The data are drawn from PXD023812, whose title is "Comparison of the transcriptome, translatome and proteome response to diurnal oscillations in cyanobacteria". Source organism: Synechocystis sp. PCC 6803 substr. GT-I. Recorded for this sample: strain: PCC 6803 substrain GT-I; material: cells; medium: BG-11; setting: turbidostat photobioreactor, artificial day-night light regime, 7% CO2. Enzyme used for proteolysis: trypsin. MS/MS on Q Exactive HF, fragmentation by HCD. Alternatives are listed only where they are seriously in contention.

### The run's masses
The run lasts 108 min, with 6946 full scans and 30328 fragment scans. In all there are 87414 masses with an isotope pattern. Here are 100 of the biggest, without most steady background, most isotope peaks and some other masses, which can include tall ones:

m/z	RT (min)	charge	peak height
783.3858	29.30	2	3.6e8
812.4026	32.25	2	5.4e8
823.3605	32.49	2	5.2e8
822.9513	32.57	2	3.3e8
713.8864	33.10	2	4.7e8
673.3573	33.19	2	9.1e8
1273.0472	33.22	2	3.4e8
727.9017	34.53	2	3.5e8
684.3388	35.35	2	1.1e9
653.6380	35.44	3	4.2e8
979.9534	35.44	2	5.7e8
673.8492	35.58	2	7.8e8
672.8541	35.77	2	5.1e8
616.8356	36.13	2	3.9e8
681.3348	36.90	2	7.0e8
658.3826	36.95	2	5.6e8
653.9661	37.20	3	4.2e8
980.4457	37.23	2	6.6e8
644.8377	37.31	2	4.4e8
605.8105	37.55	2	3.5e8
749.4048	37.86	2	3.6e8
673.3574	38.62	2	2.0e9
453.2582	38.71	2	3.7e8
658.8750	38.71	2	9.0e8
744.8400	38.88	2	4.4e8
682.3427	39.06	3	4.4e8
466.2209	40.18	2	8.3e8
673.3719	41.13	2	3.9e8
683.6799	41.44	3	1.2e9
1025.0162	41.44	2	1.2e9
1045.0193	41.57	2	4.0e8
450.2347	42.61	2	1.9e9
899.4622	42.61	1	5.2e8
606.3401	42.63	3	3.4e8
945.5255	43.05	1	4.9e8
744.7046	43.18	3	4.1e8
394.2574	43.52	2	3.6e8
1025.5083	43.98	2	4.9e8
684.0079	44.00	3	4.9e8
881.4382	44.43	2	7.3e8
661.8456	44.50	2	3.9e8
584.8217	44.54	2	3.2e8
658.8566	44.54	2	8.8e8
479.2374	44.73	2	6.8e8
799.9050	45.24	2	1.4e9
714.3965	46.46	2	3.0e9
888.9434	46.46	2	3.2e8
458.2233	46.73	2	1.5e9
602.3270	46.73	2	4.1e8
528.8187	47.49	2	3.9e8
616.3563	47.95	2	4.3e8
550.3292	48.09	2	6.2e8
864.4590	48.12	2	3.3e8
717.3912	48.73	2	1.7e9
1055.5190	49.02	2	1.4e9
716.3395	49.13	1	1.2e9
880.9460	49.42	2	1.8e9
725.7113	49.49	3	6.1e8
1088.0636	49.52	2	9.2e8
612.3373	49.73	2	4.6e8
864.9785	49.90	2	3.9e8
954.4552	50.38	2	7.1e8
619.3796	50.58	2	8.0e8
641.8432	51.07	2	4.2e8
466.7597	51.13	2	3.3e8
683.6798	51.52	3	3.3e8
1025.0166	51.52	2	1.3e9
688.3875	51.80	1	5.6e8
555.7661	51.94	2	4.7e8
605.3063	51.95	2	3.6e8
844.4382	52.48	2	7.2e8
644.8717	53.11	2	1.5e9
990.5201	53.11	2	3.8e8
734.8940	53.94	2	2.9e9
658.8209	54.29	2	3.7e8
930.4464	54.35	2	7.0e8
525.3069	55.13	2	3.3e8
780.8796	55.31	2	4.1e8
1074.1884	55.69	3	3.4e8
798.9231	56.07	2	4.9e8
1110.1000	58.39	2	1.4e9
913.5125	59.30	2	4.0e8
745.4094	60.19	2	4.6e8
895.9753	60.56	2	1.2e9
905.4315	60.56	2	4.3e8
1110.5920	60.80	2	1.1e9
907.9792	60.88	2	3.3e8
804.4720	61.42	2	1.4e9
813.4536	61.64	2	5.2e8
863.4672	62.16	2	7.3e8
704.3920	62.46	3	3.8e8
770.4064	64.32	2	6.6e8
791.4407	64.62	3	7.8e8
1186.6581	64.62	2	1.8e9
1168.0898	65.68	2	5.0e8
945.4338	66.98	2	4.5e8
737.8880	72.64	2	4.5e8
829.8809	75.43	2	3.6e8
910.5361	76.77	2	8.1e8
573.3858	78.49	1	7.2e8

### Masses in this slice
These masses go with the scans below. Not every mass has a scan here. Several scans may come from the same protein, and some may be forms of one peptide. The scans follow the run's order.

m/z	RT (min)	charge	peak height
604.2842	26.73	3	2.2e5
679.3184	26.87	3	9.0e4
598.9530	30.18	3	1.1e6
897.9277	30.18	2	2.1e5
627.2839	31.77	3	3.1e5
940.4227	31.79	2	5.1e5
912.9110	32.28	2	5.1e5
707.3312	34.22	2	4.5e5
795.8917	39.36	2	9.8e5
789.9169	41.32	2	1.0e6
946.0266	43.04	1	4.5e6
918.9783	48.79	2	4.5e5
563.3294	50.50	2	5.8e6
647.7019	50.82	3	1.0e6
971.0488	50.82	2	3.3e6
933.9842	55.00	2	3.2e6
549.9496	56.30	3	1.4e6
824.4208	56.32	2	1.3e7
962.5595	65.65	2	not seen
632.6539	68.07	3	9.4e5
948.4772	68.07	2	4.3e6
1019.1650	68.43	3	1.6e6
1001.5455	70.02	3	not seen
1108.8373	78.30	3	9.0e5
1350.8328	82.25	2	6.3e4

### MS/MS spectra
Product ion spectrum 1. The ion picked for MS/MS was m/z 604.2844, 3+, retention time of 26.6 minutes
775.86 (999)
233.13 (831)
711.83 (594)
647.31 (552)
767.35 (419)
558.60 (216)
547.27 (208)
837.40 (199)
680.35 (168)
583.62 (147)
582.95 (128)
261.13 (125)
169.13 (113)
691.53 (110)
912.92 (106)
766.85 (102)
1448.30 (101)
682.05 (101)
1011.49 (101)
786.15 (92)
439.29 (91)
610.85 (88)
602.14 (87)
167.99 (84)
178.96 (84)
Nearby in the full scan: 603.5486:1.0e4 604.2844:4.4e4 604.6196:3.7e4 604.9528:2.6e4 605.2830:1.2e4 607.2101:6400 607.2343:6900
Likeliest peptide: M(+15.99)IQEAETFAAQDRER - highly likely
From: Chaperone protein dnaK3 (dnaK3, P73098)
Matched peaks: 233.13 a_2; 261.13 b_2; 547.27 y_9++; 582.95 precursor-CH4SO+++; 647.31 y_11++; 711.83 y_12++; 766.85 y_13-H2O++; 767.35 y_13-NH3++; 775.86 y_13++

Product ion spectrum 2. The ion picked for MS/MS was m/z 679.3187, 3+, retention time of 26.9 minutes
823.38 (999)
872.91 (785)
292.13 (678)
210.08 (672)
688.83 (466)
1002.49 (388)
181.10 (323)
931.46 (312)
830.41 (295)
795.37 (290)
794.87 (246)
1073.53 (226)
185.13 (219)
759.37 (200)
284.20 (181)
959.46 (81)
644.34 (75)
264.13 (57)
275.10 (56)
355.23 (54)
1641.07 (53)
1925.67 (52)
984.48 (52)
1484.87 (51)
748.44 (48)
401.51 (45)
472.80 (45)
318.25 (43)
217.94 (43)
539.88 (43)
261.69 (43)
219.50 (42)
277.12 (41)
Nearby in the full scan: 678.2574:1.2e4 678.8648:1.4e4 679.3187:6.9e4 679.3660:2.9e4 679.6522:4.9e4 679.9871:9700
Likeliest peptide: YQVGPDSAGANPGPAC(+57.02)YRR - about even
From: Slr0697 protein (slr0697, Q55959), if the peptide is right
Matched peaks: 264.13 a_2; 275.10 b_2-NH3; 292.13 b_2; 688.83 y_13++; 794.87 y_15++; 795.37 y_15++ M+1; 823.38 y_16++; 872.91 y_17++; 959.46 y_8-NH3
Probable second peptide in the scan: ALVAATADAQAQAR, 2+, precursor 678.86. Ions: 185.13 b_2; 284.20 b_3; 355.23 b_4; 644.34 y_6; 759.37 y_7; 830.41 y_8; 931.46 y_9; 1002.49 y_10; 1073.53 y_11

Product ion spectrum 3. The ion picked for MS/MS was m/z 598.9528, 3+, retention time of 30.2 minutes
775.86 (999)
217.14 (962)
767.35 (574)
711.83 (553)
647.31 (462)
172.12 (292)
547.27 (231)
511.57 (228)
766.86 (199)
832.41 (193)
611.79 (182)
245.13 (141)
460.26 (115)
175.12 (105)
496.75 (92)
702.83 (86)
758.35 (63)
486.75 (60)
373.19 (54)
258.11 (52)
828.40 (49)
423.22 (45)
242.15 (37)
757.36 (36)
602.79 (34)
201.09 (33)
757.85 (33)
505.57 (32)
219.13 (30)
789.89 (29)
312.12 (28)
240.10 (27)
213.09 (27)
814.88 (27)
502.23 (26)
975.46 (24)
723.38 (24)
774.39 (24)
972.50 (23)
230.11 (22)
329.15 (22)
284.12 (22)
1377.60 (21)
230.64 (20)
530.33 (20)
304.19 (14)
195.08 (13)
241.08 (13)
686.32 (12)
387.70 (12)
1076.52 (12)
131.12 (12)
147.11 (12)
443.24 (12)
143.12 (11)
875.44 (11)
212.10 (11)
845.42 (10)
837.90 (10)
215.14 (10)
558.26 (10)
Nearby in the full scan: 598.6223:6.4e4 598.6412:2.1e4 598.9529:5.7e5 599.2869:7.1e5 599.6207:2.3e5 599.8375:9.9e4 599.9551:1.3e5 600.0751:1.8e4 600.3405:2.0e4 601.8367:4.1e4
Relative to scan 1, the neutral mass is about 15.99 Da lighter. The peaks in common include scan 1's y_9++, y_11++, y_12++ and y_13++. Moved by the same mass: that scan's b_2 to 245.13.
Likeliest peptide: MIQEAETFAAQDRER - almost certain
From: Chaperone protein dnaK3 (dnaK3, P73098)
Matched peaks: 175.12 y_1; 201.09 int(EA); 217.14 a_2; 230.11 int(QE-CO); 230.64 y_3++; 240.10 int(QE-H2O); 242.15 int(IQ); 245.13 b_2; 258.11 int(QE); 329.15 int(QEA); 373.19 b_3; 387.70 y_6++; 423.22 y_7++; 443.24 y_3-NH3; 460.26 y_3; 496.75 y_8++; 502.23 b_4; 547.27 y_9++; 558.26 y_4-NH3; 602.79 y_10-H2O++; 611.79 y_10++; 647.31 y_11++; 686.32 y_5-NH3; 702.83 y_12-H2O++; 711.83 y_12++; 757.36 y_6-NH3; 766.86 y_13-H2O++; 767.35 y_13-NH3++; 774.39 y_6; 775.86 y_13++; 828.40 y_7-NH3; 832.41 y_14++; 845.42 y_7; 975.46 y_8-NH3; 1076.52 y_9-NH3

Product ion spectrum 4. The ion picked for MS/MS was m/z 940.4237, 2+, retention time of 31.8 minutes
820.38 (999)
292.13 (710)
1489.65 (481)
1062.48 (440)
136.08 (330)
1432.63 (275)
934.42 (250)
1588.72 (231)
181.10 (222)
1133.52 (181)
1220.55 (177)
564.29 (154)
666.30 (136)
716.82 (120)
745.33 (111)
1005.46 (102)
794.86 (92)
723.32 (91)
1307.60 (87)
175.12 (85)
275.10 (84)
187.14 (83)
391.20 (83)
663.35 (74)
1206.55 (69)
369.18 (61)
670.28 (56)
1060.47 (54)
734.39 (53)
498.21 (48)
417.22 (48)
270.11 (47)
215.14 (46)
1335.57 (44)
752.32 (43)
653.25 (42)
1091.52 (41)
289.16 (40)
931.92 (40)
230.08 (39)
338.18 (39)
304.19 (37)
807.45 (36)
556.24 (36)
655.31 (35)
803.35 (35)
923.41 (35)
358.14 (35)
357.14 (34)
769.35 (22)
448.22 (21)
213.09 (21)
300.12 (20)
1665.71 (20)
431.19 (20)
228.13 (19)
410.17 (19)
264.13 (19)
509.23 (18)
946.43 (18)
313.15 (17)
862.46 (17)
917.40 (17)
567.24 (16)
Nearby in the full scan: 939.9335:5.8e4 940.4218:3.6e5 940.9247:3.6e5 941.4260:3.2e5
Likeliest peptide: YQVGPDSAGANPGPAC(+57.02)YR - almost certain
From: Slr0697 protein (slr0697, Q55959)
Matched peaks: 136.08 immonium Y; 175.12 y_1; 213.09 int(PD); 228.13 int(QV); 264.13 a_2; 270.11 int(GPD); 275.10 b_2-NH3; 292.13 b_2; 300.12 int(PDS); 338.18 y_2; 357.14 int(GPDS); 369.18 int(VGPD); 391.20 b_3; 431.19 b_4-NH3; 448.22 b_4; 498.21 y_3; 666.30 y_5; 716.82 y_14++; 723.32 y_6; 745.33 y_15++; 794.86 y_16++; 803.35 y_7-NH3; 820.38 y_7; 917.40 y_8-NH3; 931.92 precursor-NH3++; 934.42 y_8; 946.43 b_10; 1005.46 y_9; 1060.47 b_11; 1062.48 y_10; 1133.52 y_11; 1220.55 y_12; 1335.57 y_13; 1432.63 y_14; 1489.65 y_15; 1588.72 y_16

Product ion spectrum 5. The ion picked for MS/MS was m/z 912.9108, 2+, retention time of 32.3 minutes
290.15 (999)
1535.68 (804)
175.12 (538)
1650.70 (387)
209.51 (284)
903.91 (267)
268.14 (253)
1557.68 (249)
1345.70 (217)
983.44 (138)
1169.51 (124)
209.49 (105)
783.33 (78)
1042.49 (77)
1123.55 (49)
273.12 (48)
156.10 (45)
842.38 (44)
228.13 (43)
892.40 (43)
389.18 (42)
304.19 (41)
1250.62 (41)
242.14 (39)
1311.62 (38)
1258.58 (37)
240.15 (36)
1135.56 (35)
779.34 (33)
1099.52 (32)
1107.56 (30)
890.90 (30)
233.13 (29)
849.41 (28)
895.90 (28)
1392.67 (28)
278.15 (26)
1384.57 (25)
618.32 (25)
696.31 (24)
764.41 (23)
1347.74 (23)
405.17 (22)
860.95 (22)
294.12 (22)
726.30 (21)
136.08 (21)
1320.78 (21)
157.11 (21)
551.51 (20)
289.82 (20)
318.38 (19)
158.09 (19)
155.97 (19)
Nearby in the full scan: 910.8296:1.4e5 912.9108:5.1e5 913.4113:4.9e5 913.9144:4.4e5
Likeliest peptide: (-17.03)-QRPYQGESLGGTYDDR - almost certain
From: Chaperone protein dnaK3 (dnaK3, P73098)
Matched peaks: 136.08 immonium Y; 157.11 y_1-H2O; 158.09 y_1-NH3; 175.12 y_1; 228.13 int(LGG); 240.15 a_2; 268.14 b_2; 273.12 y_2-NH3; 290.15 y_2; 389.18 int(PYQ); 405.17 y_3; 696.31 b_6-NH3; 726.30 y_6; 779.34 y_14++; 783.33 y_7; 842.38 b_7; 903.91 precursor-H2O++; 983.44 y_9; 1042.49 b_9; 1099.52 b_10; 1169.51 y_11; 1535.68 b_14; 1557.68 y_14; 1650.70 b_15

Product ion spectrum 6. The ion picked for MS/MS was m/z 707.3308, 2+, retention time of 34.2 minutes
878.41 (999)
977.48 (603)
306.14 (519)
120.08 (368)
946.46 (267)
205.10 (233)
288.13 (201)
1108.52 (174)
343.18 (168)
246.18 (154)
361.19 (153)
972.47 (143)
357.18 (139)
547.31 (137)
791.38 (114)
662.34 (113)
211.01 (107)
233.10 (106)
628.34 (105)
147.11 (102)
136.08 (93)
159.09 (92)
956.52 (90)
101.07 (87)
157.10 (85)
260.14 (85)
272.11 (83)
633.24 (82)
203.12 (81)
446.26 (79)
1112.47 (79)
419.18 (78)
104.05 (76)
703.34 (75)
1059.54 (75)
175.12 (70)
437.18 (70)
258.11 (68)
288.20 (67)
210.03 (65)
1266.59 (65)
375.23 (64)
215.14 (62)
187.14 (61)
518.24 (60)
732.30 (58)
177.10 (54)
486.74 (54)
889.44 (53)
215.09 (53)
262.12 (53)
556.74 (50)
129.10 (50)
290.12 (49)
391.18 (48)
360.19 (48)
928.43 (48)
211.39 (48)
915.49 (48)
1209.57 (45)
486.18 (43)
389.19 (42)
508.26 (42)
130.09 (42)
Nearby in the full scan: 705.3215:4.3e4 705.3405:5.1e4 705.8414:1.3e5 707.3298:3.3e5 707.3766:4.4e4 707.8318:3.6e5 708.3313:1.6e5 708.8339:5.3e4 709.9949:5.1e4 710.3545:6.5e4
Likeliest peptide: FGTMVSEDTAEVK - almost certain
From: Chromosome partition protein Smc (smc, P73340)
Matched peaks: 104.05 immonium M; 120.08 immonium F; 129.10 y_1-H2O; 130.09 y_1-NH3; 147.11 y_1; 177.10 a_2; 205.10 b_2; 215.09 int(TM-H2O); 233.10 int(TM); 246.18 y_2; 272.11 int(GTM-H2O); 288.13 b_3-H2O; 290.12 int(GTM); 306.14 b_3; 375.23 y_3; 389.19 int(GTMV); 419.18 b_4-H2O; 437.18 b_4; 446.26 y_4; 518.24 b_5-H2O; 547.31 y_5; 662.34 y_6; 791.38 y_7; 878.41 y_8; 977.48 y_9; 1108.52 y_10; 1209.57 y_11; 1266.59 y_12

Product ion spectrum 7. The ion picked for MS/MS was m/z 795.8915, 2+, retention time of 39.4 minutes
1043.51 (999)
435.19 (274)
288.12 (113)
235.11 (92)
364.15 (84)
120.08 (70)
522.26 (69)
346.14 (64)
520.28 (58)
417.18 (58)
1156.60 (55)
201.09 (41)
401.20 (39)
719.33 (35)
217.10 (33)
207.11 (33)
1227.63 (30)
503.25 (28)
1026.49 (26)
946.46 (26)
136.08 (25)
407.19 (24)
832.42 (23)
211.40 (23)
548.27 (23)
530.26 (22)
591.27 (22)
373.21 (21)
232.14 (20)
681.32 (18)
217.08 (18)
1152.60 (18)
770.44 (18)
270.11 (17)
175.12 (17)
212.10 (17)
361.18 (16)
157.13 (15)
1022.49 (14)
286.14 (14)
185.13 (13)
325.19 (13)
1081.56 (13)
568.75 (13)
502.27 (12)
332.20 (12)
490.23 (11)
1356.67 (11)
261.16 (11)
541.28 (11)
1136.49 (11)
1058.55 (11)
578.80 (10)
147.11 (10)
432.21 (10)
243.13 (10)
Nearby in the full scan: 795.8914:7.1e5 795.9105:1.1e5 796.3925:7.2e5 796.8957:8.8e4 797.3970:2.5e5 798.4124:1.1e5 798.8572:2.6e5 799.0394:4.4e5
Likeliest peptide: FSEAIPNIQTEEGR - almost certain
From: Slr1788 protein (slr1788, P72788)
Matched peaks: 120.08 immonium F; 157.13 int(AI-CO); 175.12 y_1; 185.13 int(AI); 201.09 int(EA); 207.11 a_2; 212.10 int(PN); 217.08 int(SE); 217.10 b_2-H2O; 232.14 y_2; 235.11 b_2; 270.11 int(SEA-H2O); 288.12 int(SEA); 325.19 int(IPN); 346.14 b_3-H2O; 361.18 y_3; 364.15 b_3; 401.20 int(SEAI); 407.19 a_4; 417.18 b_4-H2O; 435.19 b_4; 490.23 y_4; 520.28 a_5; 522.26 y_9++; 530.26 b_5-H2O; 548.27 b_5; 578.80 y_10++; 591.27 y_5; 719.33 y_6; 832.42 y_7; 946.46 y_8; 1026.49 y_9-NH3; 1043.51 y_9; 1156.60 y_10; 1227.63 y_11; 1356.67 y_12

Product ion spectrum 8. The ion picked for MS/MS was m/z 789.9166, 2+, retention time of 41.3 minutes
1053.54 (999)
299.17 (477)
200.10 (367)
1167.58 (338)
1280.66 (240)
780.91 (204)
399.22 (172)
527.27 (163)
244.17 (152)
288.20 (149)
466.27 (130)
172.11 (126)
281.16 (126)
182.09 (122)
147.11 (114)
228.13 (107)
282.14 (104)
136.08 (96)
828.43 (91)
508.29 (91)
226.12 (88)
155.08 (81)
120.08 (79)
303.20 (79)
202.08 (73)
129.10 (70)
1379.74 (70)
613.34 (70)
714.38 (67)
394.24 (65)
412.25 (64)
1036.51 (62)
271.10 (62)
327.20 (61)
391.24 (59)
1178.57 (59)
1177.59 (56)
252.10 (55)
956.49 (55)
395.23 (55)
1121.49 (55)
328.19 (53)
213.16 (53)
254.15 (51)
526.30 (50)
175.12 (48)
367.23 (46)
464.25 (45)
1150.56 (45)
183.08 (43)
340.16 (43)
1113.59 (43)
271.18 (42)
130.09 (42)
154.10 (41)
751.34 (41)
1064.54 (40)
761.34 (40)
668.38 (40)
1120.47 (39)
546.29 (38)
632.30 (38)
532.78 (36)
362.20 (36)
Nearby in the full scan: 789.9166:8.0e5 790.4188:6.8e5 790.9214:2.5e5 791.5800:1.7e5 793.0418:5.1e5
Likeliest peptide: QAVLNPQNTFYGVK - almost certain
From: Chaperone protein dnaK3 (dnaK3, P73098)
Matched peaks: 120.08 immonium F; 129.10 y_1-H2O; 130.09 y_1-NH3; 136.08 immonium Y; 147.11 y_1; 172.11 a_2; 182.09 b_2-H2O; 183.08 b_2-NH3; 200.10 b_2; 213.16 int(VL); 226.12 int(PQ); 228.13 int(LN); 271.18 a_3; 281.16 b_3-H2O; 282.14 b_3-NH3; 299.17 b_3; 303.20 y_3; 327.20 int(VLN); 340.16 int(NPQ); 394.24 b_4-H2O; 395.23 b_4-NH3; 412.25 b_4; 466.27 y_4; 508.29 b_5-H2O; 526.30 b_5; 527.27 y_9++; 613.34 y_5; 714.38 y_6; 751.34 int(PQNTFY); 780.91 precursor-H2O++; 828.43 y_7; 956.49 y_8; 1036.51 y_9-NH3; 1053.54 y_9; 1150.56 y_10-NH3; 1167.58 y_10; 1280.66 y_11; 1379.74 y_12

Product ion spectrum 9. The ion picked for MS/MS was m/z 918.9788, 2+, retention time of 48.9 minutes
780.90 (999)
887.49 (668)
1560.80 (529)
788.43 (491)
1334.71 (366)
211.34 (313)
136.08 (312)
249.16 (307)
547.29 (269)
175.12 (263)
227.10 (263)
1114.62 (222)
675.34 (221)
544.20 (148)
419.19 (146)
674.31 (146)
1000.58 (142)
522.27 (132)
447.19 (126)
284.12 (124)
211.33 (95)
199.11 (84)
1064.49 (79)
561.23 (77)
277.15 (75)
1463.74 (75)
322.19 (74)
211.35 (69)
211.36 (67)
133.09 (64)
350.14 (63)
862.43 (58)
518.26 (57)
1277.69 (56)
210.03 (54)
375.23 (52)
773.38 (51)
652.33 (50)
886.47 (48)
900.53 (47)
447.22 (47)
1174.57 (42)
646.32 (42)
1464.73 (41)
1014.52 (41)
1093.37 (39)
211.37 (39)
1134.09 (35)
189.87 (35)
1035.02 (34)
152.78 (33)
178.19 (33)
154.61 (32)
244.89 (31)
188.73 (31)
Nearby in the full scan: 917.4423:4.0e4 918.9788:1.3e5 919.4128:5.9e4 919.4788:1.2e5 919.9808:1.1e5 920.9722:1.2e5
Likeliest peptide: IYPEGYNIVLQGDVTR - almost certain
From: Chromosome partition protein Smc (smc, P73340)
Matched peaks: 136.08 immonium Y; 175.12 y_1; 199.11 int(PE-CO); 227.10 int(PE); 249.16 a_2; 277.15 b_2; 284.12 int(PEG); 350.14 int(EGY); 375.23 y_3; 447.19 int(YPEG); 547.29 y_5; 561.23 int(PEGYN); 674.31 int(PEGYNI); 675.34 y_6; 780.90 y_14++; 788.43 y_7; 862.43 y_15++; 887.49 y_8; 1000.58 y_9; 1114.62 y_10; 1277.69 y_11; 1334.71 y_12; 1463.74 y_13; 1560.80 y_14

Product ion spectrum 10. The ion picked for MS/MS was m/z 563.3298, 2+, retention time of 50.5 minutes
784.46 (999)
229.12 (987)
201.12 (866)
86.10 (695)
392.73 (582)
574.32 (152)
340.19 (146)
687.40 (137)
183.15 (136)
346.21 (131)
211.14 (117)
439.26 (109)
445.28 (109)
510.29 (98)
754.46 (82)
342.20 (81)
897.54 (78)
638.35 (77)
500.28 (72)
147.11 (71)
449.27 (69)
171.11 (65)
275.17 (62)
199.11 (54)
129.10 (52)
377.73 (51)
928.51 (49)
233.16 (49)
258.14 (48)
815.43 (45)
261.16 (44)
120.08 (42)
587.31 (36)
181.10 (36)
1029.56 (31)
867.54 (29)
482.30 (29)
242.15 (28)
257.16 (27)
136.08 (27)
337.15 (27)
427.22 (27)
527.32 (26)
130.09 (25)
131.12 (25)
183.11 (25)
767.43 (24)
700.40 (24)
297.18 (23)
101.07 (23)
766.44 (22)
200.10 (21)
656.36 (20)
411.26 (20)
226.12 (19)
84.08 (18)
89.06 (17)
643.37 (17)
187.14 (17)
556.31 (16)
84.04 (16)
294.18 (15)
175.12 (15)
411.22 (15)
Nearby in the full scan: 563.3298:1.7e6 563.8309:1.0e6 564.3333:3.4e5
Likeliest peptide: DLLPLEVAQK - almost certain
From: ATP phosphoribosyltransferase regulatory subunit (hisZ, P74592)
Matched peaks: 84.04 immonium E-H2O; 84.08 immonium K-NH3; 86.10 immonium L/I; 101.07 immonium Q; 129.10 y_1-H2O; 130.09 y_1-NH3; 147.11 y_1; 171.11 int(VA); 183.15 int(LP-CO); 200.10 int(AQ); 201.12 a_2; 211.14 int(LP); 229.12 b_2; 257.16 y_2-H2O; 258.14 y_2-NH3; 275.17 y_2; 340.19 int(PLE); 342.20 b_3; 346.21 y_3; 392.73 y_7++; 411.26 a_4; 439.26 b_4; 445.28 y_4; 449.27 y_8++; 510.29 int(PLEVA); 556.31 y_5-H2O; 574.32 y_5; 638.35 int(PLEVAQ); 687.40 y_6; 766.44 y_7-H2O; 767.43 y_7-NH3; 784.46 y_7; 897.54 y_8

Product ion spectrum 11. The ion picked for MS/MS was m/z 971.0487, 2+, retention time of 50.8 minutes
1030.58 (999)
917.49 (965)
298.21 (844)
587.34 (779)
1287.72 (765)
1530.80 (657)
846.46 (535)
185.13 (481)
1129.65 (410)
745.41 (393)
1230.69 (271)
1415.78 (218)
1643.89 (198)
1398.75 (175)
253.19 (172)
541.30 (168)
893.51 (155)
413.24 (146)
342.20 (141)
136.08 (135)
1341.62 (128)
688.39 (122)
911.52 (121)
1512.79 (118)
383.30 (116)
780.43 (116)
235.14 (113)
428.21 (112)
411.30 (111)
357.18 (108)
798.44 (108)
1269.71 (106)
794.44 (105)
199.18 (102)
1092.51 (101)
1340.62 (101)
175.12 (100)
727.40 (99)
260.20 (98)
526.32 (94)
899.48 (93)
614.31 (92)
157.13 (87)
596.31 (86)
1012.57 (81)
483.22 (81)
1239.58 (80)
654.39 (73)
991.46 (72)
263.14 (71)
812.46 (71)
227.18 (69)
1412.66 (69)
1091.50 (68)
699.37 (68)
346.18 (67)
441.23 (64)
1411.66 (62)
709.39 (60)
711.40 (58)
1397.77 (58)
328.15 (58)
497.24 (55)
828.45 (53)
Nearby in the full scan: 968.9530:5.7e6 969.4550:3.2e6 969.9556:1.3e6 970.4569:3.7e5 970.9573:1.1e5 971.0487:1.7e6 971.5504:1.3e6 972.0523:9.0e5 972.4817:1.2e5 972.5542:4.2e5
Likeliest peptide: LAIIDQGTVIATGTPTELK - almost certain
From: ABC transporter (sll0759, Q55619)
Matched peaks: 157.13 a_2; 185.13 b_2; 199.18 int(II-CO); 227.18 int(II); 260.20 y_2; 298.21 b_3; 328.15 int(PTE); 342.20 int(IID); 357.18 int(IDQ); 383.30 a_4; 411.30 b_4; 413.24 int(AIID); 441.23 int(PTEL); 526.32 b_5; 587.34 y_5; 654.39 b_6; 688.39 y_6; 711.40 b_7; 727.40 y_7-H2O; 745.41 y_7; 794.44 b_8-H2O; 812.46 b_8; 828.45 y_8-H2O; 846.46 y_8; 893.51 b_9-H2O; 899.48 y_9-H2O; 911.52 b_9; 917.49 y_9; 1012.57 y_10-H2O; 1030.58 y_10; 1129.65 y_11; 1230.69 y_12; 1269.71 y_13-H2O; 1287.72 y_13; 1397.77 y_14-H2O; 1398.75 y_14-NH3; 1415.78 y_14; 1512.79 y_15-H2O; 1530.80 y_15; 1643.89 y_16

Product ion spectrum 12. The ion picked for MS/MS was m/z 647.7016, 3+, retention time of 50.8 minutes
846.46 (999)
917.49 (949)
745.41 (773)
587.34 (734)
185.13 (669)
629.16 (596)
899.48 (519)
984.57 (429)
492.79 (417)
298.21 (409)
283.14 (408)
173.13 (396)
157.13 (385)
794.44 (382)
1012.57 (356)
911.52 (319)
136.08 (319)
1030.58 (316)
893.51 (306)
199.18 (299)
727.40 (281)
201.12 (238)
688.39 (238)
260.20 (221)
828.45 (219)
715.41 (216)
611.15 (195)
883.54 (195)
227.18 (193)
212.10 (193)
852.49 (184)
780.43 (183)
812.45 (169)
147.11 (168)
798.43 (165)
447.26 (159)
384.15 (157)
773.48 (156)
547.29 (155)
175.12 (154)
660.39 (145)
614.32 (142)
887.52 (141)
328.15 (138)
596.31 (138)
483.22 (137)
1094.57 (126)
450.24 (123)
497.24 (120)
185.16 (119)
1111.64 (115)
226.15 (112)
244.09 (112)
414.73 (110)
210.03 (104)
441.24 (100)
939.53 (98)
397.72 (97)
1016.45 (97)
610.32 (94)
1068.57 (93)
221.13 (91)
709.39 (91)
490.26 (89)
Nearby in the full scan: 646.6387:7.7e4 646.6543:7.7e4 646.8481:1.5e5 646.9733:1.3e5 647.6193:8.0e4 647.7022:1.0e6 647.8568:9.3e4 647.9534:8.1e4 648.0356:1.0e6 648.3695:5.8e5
The same neutral mass as scan 11, in a different charge state and at about the same time. The peaks in common include scan 11's b_9, y_2, y_5, y_6, y_7, y_8, y_9 and y_10.
Likeliest peptide: LAIIDQGTVIATGTPTELK - almost certain
From: ABC transporter (sll0759, Q55619)
Matched peaks: 147.11 y_1; 157.13 a_2; 173.13 int(TV-CO); 185.13 b_2; 199.18 int(II-CO); 201.12 int(TV); 227.18 int(II); 244.09 int(DQ); 260.20 y_2; 298.21 b_3; 328.15 int(PTE); 414.73 y_8-H2O++; 441.24 int(PTEL); 450.24 y_9-H2O++; 587.34 y_5; 688.39 y_6; 727.40 y_7-H2O; 745.41 y_7; 794.44 b_8-H2O; 812.45 b_8; 828.45 y_8-H2O; 846.46 y_8; 893.51 b_9-H2O; 899.48 y_9-H2O; 911.52 b_9; 917.49 y_9; 1012.57 y_10-H2O; 1030.58 y_10; 1111.64 y_11-H2O

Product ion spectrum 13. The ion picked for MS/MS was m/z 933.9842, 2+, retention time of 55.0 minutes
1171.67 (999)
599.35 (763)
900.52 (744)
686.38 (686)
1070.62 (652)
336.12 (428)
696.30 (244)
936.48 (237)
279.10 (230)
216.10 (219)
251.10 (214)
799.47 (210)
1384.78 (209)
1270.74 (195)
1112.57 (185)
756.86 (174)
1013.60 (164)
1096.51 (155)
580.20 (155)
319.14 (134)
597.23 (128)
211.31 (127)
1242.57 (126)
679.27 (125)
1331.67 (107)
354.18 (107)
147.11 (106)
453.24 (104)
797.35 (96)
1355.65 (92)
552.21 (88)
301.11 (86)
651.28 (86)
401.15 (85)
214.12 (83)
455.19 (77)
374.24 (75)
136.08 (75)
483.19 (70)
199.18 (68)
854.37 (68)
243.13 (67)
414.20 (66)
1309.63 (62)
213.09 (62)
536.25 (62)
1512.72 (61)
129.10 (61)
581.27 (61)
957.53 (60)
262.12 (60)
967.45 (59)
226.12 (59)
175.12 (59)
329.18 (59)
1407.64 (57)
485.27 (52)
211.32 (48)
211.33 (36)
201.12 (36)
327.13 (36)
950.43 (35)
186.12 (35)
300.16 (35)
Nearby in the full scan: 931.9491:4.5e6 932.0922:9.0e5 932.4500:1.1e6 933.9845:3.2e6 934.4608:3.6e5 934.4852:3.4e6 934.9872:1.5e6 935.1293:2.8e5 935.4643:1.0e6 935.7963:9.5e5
Likeliest peptide: DYGFNVTGITISPQQVK - almost certain
From: 2-methyl-6-phytyl-1,4-hydroquinone methyltransferase (sll0418, P74388)
Matched peaks: 129.10 y_1-H2O; 136.08 immonium Y; 147.11 y_1; 186.12 int(NV-CO); 201.12 int(VT); 214.12 int(NV); 226.12 int(PQ); 251.10 a_2; 262.12 int(FN); 279.10 b_2; 319.14 int(GFN); 336.12 b_3; 354.18 int(PQQ); 374.24 y_3; 453.24 int(PQQV); 455.19 a_4; 483.19 b_4; 485.27 y_4-NH3; 580.20 b_5-NH3; 597.23 b_5; 599.35 y_5; 679.27 b_6-NH3; 686.38 y_6; 696.30 b_6; 797.35 b_7; 799.47 y_7; 854.37 b_8; 900.52 y_8; 950.43 b_9-NH3; 967.45 b_9; 1013.60 y_9; 1070.62 y_10; 1171.67 y_11; 1270.74 y_12; 1384.78 y_13

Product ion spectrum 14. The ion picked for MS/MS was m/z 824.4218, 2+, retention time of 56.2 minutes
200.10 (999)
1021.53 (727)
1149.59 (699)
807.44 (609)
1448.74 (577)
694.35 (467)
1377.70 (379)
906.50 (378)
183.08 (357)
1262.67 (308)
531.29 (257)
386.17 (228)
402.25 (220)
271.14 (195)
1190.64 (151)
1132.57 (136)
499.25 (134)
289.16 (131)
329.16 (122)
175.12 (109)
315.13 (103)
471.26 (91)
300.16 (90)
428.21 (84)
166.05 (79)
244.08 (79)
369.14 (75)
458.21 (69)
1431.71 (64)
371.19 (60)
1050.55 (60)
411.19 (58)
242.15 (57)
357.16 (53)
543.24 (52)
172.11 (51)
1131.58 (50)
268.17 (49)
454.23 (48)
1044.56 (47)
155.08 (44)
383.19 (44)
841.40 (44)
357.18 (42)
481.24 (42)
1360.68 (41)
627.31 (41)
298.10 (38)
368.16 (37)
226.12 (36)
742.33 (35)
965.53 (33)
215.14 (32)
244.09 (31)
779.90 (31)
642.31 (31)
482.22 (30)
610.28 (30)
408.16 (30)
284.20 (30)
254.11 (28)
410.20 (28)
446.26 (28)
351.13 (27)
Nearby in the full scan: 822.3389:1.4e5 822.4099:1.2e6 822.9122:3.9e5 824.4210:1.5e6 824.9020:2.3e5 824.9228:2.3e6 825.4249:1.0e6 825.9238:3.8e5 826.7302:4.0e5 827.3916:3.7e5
Likeliest peptide: AQADLQDVLYELNR - almost certain
From: Chaperone protein dnaK3 (dnaK3, P73098)
Matched peaks: 172.11 a_2; 175.12 y_1; 183.08 b_2-NH3; 200.10 b_2; 242.15 int(LQ); 244.09 int(QD); 254.11 b_3-NH3; 271.14 b_3; 289.16 y_2; 300.16 int(ADL); 315.13 int(QAD); 368.16 b_4-H2O; 369.14 b_4-NH3; 386.17 b_4; 402.25 y_3; 428.21 int(QADL); 471.26 a_5; 481.24 b_5-H2O; 482.22 b_5-NH3; 499.25 b_5; 531.29 y_4; 610.28 b_6-NH3; 627.31 b_6; 694.35 y_5; 742.33 b_7; 779.90 y_13-H2O++; 807.44 y_6; 841.40 b_8; 906.50 y_7; 1021.53 y_8; 1131.58 y_9-H2O; 1132.57 y_9-NH3; 1149.59 y_9; 1262.67 y_10; 1360.68 y_11-NH3; 1377.70 y_11; 1431.71 y_12-NH3; 1448.74 y_12

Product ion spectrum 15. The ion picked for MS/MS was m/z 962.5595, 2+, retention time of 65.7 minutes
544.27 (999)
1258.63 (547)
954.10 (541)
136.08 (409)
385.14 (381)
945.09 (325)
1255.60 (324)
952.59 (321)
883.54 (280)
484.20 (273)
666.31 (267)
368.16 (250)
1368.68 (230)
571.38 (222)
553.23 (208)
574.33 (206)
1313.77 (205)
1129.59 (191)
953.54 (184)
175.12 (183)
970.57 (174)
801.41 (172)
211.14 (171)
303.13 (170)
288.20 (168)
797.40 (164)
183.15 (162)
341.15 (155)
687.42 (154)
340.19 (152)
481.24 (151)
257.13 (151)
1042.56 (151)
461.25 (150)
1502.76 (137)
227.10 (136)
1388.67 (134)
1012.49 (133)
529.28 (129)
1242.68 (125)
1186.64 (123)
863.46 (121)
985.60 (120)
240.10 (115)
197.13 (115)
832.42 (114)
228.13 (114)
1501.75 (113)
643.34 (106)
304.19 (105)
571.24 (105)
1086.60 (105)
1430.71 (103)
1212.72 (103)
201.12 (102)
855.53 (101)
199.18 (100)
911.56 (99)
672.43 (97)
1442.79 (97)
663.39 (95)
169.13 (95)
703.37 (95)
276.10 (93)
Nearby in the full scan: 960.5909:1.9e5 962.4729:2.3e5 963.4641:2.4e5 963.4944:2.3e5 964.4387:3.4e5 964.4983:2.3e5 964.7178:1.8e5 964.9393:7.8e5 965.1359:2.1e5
Likeliest peptide: QQQLLTNLAELTPLLTK - highly likely
From: Chromosome partition protein Smc (smc, P73340)
Matched peaks: 240.10 b_2-NH3; 257.13 b_2; 368.16 b_3-NH3; 481.24 b_4-NH3; 571.38 y_5; 672.43 y_6; 953.54 precursor-H2O++; 985.60 y_9; 1212.72 y_11; 1313.77 y_12

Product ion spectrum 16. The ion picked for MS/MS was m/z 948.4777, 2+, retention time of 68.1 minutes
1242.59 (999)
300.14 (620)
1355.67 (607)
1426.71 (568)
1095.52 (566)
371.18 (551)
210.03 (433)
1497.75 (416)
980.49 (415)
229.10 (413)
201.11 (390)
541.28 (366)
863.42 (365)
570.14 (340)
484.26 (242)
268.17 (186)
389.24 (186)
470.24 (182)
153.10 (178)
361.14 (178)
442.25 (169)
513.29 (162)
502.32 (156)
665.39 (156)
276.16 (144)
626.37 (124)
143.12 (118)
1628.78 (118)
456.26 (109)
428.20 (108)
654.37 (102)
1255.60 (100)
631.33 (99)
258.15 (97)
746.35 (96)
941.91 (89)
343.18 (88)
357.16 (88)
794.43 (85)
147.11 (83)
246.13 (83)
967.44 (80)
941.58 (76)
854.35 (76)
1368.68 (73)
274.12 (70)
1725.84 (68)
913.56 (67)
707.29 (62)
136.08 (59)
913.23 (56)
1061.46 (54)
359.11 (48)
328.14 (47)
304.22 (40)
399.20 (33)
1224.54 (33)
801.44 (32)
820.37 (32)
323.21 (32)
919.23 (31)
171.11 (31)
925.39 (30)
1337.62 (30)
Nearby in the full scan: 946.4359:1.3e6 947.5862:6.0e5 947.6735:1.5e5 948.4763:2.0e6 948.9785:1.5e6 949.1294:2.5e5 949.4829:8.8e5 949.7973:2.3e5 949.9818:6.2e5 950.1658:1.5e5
Likeliest peptide: GLPMAALFDGEEYLLEK - almost certain
From: Sll0638 protein (sll0638, P72963)
Matched peaks: 136.08 immonium Y; 143.12 a_2; 147.11 y_1; 153.10 b_2-H2O; 171.11 b_2; 201.11 int(PM-CO); 229.10 int(PM); 258.15 y_2-H2O; 268.17 b_3; 274.12 int(MAA); 276.16 y_2; 300.14 int(PMA); 371.18 int(PMAA); 389.24 y_3; 399.20 b_4; 442.25 a_5; 470.24 b_5; 484.26 int(PMAAL); 502.32 y_4; 513.29 a_6; 541.28 b_6; 626.37 a_7; 631.33 int(PMAALF); 654.37 b_7; 665.39 y_5; 794.43 y_6; 801.44 b_8; 863.42 y_15++; 980.49 y_8; 1095.52 y_9; 1242.59 y_10; 1355.67 y_11; 1426.71 y_12; 1497.75 y_13; 1628.78 y_14; 1725.84 y_15

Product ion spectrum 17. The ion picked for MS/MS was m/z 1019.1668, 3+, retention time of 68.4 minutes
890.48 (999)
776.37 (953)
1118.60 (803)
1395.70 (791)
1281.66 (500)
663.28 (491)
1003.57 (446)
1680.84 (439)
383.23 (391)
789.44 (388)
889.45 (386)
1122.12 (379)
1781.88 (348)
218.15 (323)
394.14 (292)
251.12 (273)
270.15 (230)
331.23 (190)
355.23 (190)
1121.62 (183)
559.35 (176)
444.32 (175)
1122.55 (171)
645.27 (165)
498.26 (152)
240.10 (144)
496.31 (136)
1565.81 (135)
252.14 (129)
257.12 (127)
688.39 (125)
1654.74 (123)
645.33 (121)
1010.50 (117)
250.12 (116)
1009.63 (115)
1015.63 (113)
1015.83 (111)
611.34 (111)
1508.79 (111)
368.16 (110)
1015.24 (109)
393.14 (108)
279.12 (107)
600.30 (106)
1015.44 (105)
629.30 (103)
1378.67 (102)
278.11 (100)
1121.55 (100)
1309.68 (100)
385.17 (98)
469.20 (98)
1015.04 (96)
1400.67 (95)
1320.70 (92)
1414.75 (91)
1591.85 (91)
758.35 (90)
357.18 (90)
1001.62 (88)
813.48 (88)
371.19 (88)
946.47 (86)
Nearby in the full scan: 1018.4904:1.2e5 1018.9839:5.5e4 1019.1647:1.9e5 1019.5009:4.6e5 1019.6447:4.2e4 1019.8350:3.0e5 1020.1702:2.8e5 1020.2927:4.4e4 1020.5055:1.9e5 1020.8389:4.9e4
Likeliest peptide: MFDPTAIIEQQTN(+0.98)GINYDITTEDLIAK - highly likely
From: Sll0614 protein (sll0614, Q79F24)
Matched peaks: 218.15 y_2; 250.12 int(NY-CO); 251.12 a_2; 252.14 int(PTA-H2O); 257.12 int(QQ); 270.15 int(PTA); 278.11 int(NY); 279.12 b_2; 331.23 y_3; 371.19 int(IEQ); 383.23 int(PTAI); 385.17 int(DPTA); 393.14 int(NYD); 394.14 b_3; 444.32 y_4; 496.31 int(PTAII); 559.35 y_5; 645.27 b_6-H2O; 663.28 b_6; 688.39 y_6; 776.37 b_7; 789.44 y_7; 889.45 b_8; 890.48 y_8; 946.47 y_17-H2O++; 1003.57 y_9; 1010.50 y_18-H2O++; 1118.60 y_10; 1281.66 y_11; 1378.67 y_12-NH3; 1395.70 y_12; 1508.79 y_13; 1565.81 y_14; 1680.84 y_15; 1781.88 y_16

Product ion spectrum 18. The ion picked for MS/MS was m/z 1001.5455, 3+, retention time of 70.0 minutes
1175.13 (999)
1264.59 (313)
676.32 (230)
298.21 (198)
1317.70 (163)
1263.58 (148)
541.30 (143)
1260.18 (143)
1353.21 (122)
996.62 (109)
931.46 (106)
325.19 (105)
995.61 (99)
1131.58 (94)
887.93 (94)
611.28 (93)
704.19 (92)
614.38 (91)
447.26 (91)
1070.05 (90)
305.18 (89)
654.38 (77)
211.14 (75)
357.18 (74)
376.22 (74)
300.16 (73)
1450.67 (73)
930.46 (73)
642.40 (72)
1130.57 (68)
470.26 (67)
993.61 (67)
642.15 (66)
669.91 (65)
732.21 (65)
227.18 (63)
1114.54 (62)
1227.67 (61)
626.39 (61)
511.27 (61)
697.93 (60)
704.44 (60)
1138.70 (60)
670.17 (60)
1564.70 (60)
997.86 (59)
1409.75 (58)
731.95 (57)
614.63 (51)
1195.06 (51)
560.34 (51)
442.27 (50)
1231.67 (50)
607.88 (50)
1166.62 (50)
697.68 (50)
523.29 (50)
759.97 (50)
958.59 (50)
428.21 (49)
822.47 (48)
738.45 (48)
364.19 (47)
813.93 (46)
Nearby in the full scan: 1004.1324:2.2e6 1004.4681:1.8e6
Likeliest peptide: ALLADGLPIFSLAQSRPSLDDVYLAATGK - highly likely
From: ABC transporter (sll0759, Q55619)
Matched peaks: 211.14 int(LP); 227.18 int(LL); 298.21 b_3; 300.16 int(LAD); 305.18 y_3; 357.18 int(LADG); 376.22 y_4; 447.26 y_5; 523.29 b_6-H2O; 541.30 b_6; 560.34 y_6; 626.39 a_7; 654.38 b_7; 822.47 y_8; 1070.05 y_20++; 1166.62 y_22-NH3++; 1175.13 y_22++; 1231.67 y_23++; 1260.18 y_24++; 1317.70 y_25++; 1353.21 y_26++; 1409.75 y_27++

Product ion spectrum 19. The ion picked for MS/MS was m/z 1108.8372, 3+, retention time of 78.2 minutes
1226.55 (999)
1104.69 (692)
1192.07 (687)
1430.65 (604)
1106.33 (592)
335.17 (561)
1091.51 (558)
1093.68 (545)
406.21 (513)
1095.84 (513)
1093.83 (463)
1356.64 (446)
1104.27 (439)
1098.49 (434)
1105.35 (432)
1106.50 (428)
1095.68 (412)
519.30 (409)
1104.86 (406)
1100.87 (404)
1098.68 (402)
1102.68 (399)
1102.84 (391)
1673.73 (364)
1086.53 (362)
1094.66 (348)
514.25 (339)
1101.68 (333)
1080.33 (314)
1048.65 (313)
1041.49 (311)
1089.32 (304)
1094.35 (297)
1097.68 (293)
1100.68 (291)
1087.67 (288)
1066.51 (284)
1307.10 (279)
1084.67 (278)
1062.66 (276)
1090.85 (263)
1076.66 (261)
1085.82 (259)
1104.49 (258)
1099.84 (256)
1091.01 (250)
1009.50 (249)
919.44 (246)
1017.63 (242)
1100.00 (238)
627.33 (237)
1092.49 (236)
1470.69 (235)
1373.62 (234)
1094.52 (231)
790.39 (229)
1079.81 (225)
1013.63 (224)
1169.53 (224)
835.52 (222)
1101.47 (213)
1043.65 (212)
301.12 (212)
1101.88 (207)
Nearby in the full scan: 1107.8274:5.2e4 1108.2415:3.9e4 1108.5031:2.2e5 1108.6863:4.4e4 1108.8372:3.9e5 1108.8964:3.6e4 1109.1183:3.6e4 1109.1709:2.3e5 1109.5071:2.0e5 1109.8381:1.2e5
Likeliest peptide: ALAEEIYEFC(+57.02)PDVIDQGFGC(+57.02)FDDILAMGK picked at isotope +1 - almost certain
From: Sll0614 protein (sll0614, Q79F24)
Matched peaks: 301.12 int(DQG); 335.17 y_3; 406.21 y_4; 514.25 b_5; 519.30 y_5; 627.33 b_6; 790.39 b_7; 919.44 b_8; 1009.50 y_9; 1066.51 b_9; 1169.53 y_10; 1226.55 b_10; 1373.62 y_12; 1430.65 y_13; 1673.73 y_15

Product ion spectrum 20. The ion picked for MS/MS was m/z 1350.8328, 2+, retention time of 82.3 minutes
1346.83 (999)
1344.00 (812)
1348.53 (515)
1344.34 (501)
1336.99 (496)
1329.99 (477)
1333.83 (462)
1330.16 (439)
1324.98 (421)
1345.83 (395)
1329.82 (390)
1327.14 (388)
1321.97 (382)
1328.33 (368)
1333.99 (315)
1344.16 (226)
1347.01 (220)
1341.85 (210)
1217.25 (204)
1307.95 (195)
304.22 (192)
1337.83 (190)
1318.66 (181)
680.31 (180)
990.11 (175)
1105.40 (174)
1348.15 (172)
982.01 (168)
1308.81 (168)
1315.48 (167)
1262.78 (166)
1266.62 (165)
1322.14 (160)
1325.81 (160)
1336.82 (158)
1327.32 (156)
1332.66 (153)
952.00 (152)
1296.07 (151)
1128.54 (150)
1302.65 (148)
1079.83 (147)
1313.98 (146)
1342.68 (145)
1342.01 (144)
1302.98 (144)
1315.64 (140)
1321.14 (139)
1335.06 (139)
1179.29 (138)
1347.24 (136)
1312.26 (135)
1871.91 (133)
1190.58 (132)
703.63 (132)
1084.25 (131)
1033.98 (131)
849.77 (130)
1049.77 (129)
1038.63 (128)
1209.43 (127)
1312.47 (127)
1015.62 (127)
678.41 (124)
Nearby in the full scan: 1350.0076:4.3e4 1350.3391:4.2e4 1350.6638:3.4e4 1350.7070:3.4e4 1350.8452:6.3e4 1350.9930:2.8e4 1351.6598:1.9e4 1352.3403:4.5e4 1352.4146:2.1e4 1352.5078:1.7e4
Likeliest peptide: unassigned

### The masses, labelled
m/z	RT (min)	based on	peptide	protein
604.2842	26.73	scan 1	M(+15.99)IQEAETFAAQDRER	dnaK3
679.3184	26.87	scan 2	YQVGPDSAGANPGPAC(+57.02)YRR (uncertain)	Slr0697 protein (Q55959), if the peptide is right
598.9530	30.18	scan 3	MIQEAETFAAQDRER	dnaK3
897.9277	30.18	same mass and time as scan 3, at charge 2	MIQEAETFAAQDRER	dnaK3
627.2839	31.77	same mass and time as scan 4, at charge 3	YQVGPDSAGANPGPAC(+57.02)YR	Slr0697 protein (Q55959)
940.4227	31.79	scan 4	YQVGPDSAGANPGPAC(+57.02)YR	Slr0697 protein (Q55959)
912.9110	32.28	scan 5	(-17.03)-QRPYQGESLGGTYDDR	dnaK3
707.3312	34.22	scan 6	FGTMVSEDTAEVK	smc
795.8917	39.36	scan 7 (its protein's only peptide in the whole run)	FSEAIPNIQTEEGR	Slr1788 protein (P72788) (rests on one peptide)
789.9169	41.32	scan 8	QAVLNPQNTFYGVK	dnaK3
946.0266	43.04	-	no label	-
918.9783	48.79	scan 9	IYPEGYNIVLQGDVTR	smc
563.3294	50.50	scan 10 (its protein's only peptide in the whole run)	DLLPLEVAQK	hisZ (rests on one peptide)
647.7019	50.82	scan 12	LAIIDQGTVIATGTPTELK	ABC transporter (Q55619)
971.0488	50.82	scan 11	LAIIDQGTVIATGTPTELK	ABC transporter (Q55619)
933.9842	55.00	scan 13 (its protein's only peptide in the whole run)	DYGFNVTGITISPQQVK	sll0418 (rests on one peptide)
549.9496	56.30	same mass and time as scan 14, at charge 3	AQADLQDVLYELNR	dnaK3
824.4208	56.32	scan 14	AQADLQDVLYELNR	dnaK3
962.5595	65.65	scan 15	QQQLLTNLAELTPLLTK	smc
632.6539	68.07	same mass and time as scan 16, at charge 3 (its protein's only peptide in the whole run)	GLPMAALFDGEEYLLEK	Sll0638 protein (P72963) (rests on one peptide)
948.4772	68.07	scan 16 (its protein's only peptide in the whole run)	GLPMAALFDGEEYLLEK	Sll0638 protein (P72963) (rests on one peptide)
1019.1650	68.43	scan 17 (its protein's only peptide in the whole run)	MFDPTAIIEQQTN(+0.98)GINYDITTEDLIAK	Sll0614 protein (Q79F24) (rests on one peptide)
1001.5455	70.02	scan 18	ALLADGLPIFSLAQSRPSLDDVYLAATGK	ABC transporter (Q55619)
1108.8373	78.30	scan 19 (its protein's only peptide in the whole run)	ALAEEIYEFC(+57.02)PDVIDQGFGC(+57.02)FDDILAMGK picked at isotope +1	Sll0614 protein (Q79F24) (rests on one peptide)
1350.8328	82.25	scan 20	no label	-

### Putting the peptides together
- Scans 1, 3, 5, 8 and 14: 4 peptides of Chaperone protein dnaK3 (dnaK3, P73098). These scans cover residues 57-70, 510-524, 586-599 and 696-711 of its 771 residues.
- Scans 6, 9 and 15: 3 peptides of Chromosome partition protein Smc (smc, P73340). These scans cover residues 152-167, 437-453 and 690-702 of its 1200 residues.
- Scans 11, 12 and 18: 2 peptides of ABC transporter (sll0759, Q55619). These scans cover residues 211-229 and 293-321 of its 347 residues.
- Scans 17 and 19: 2 peptides of Sll0614 protein (sll0614, Q79F24). These scans cover residues 1-27 and 60-88 of its 132 residues.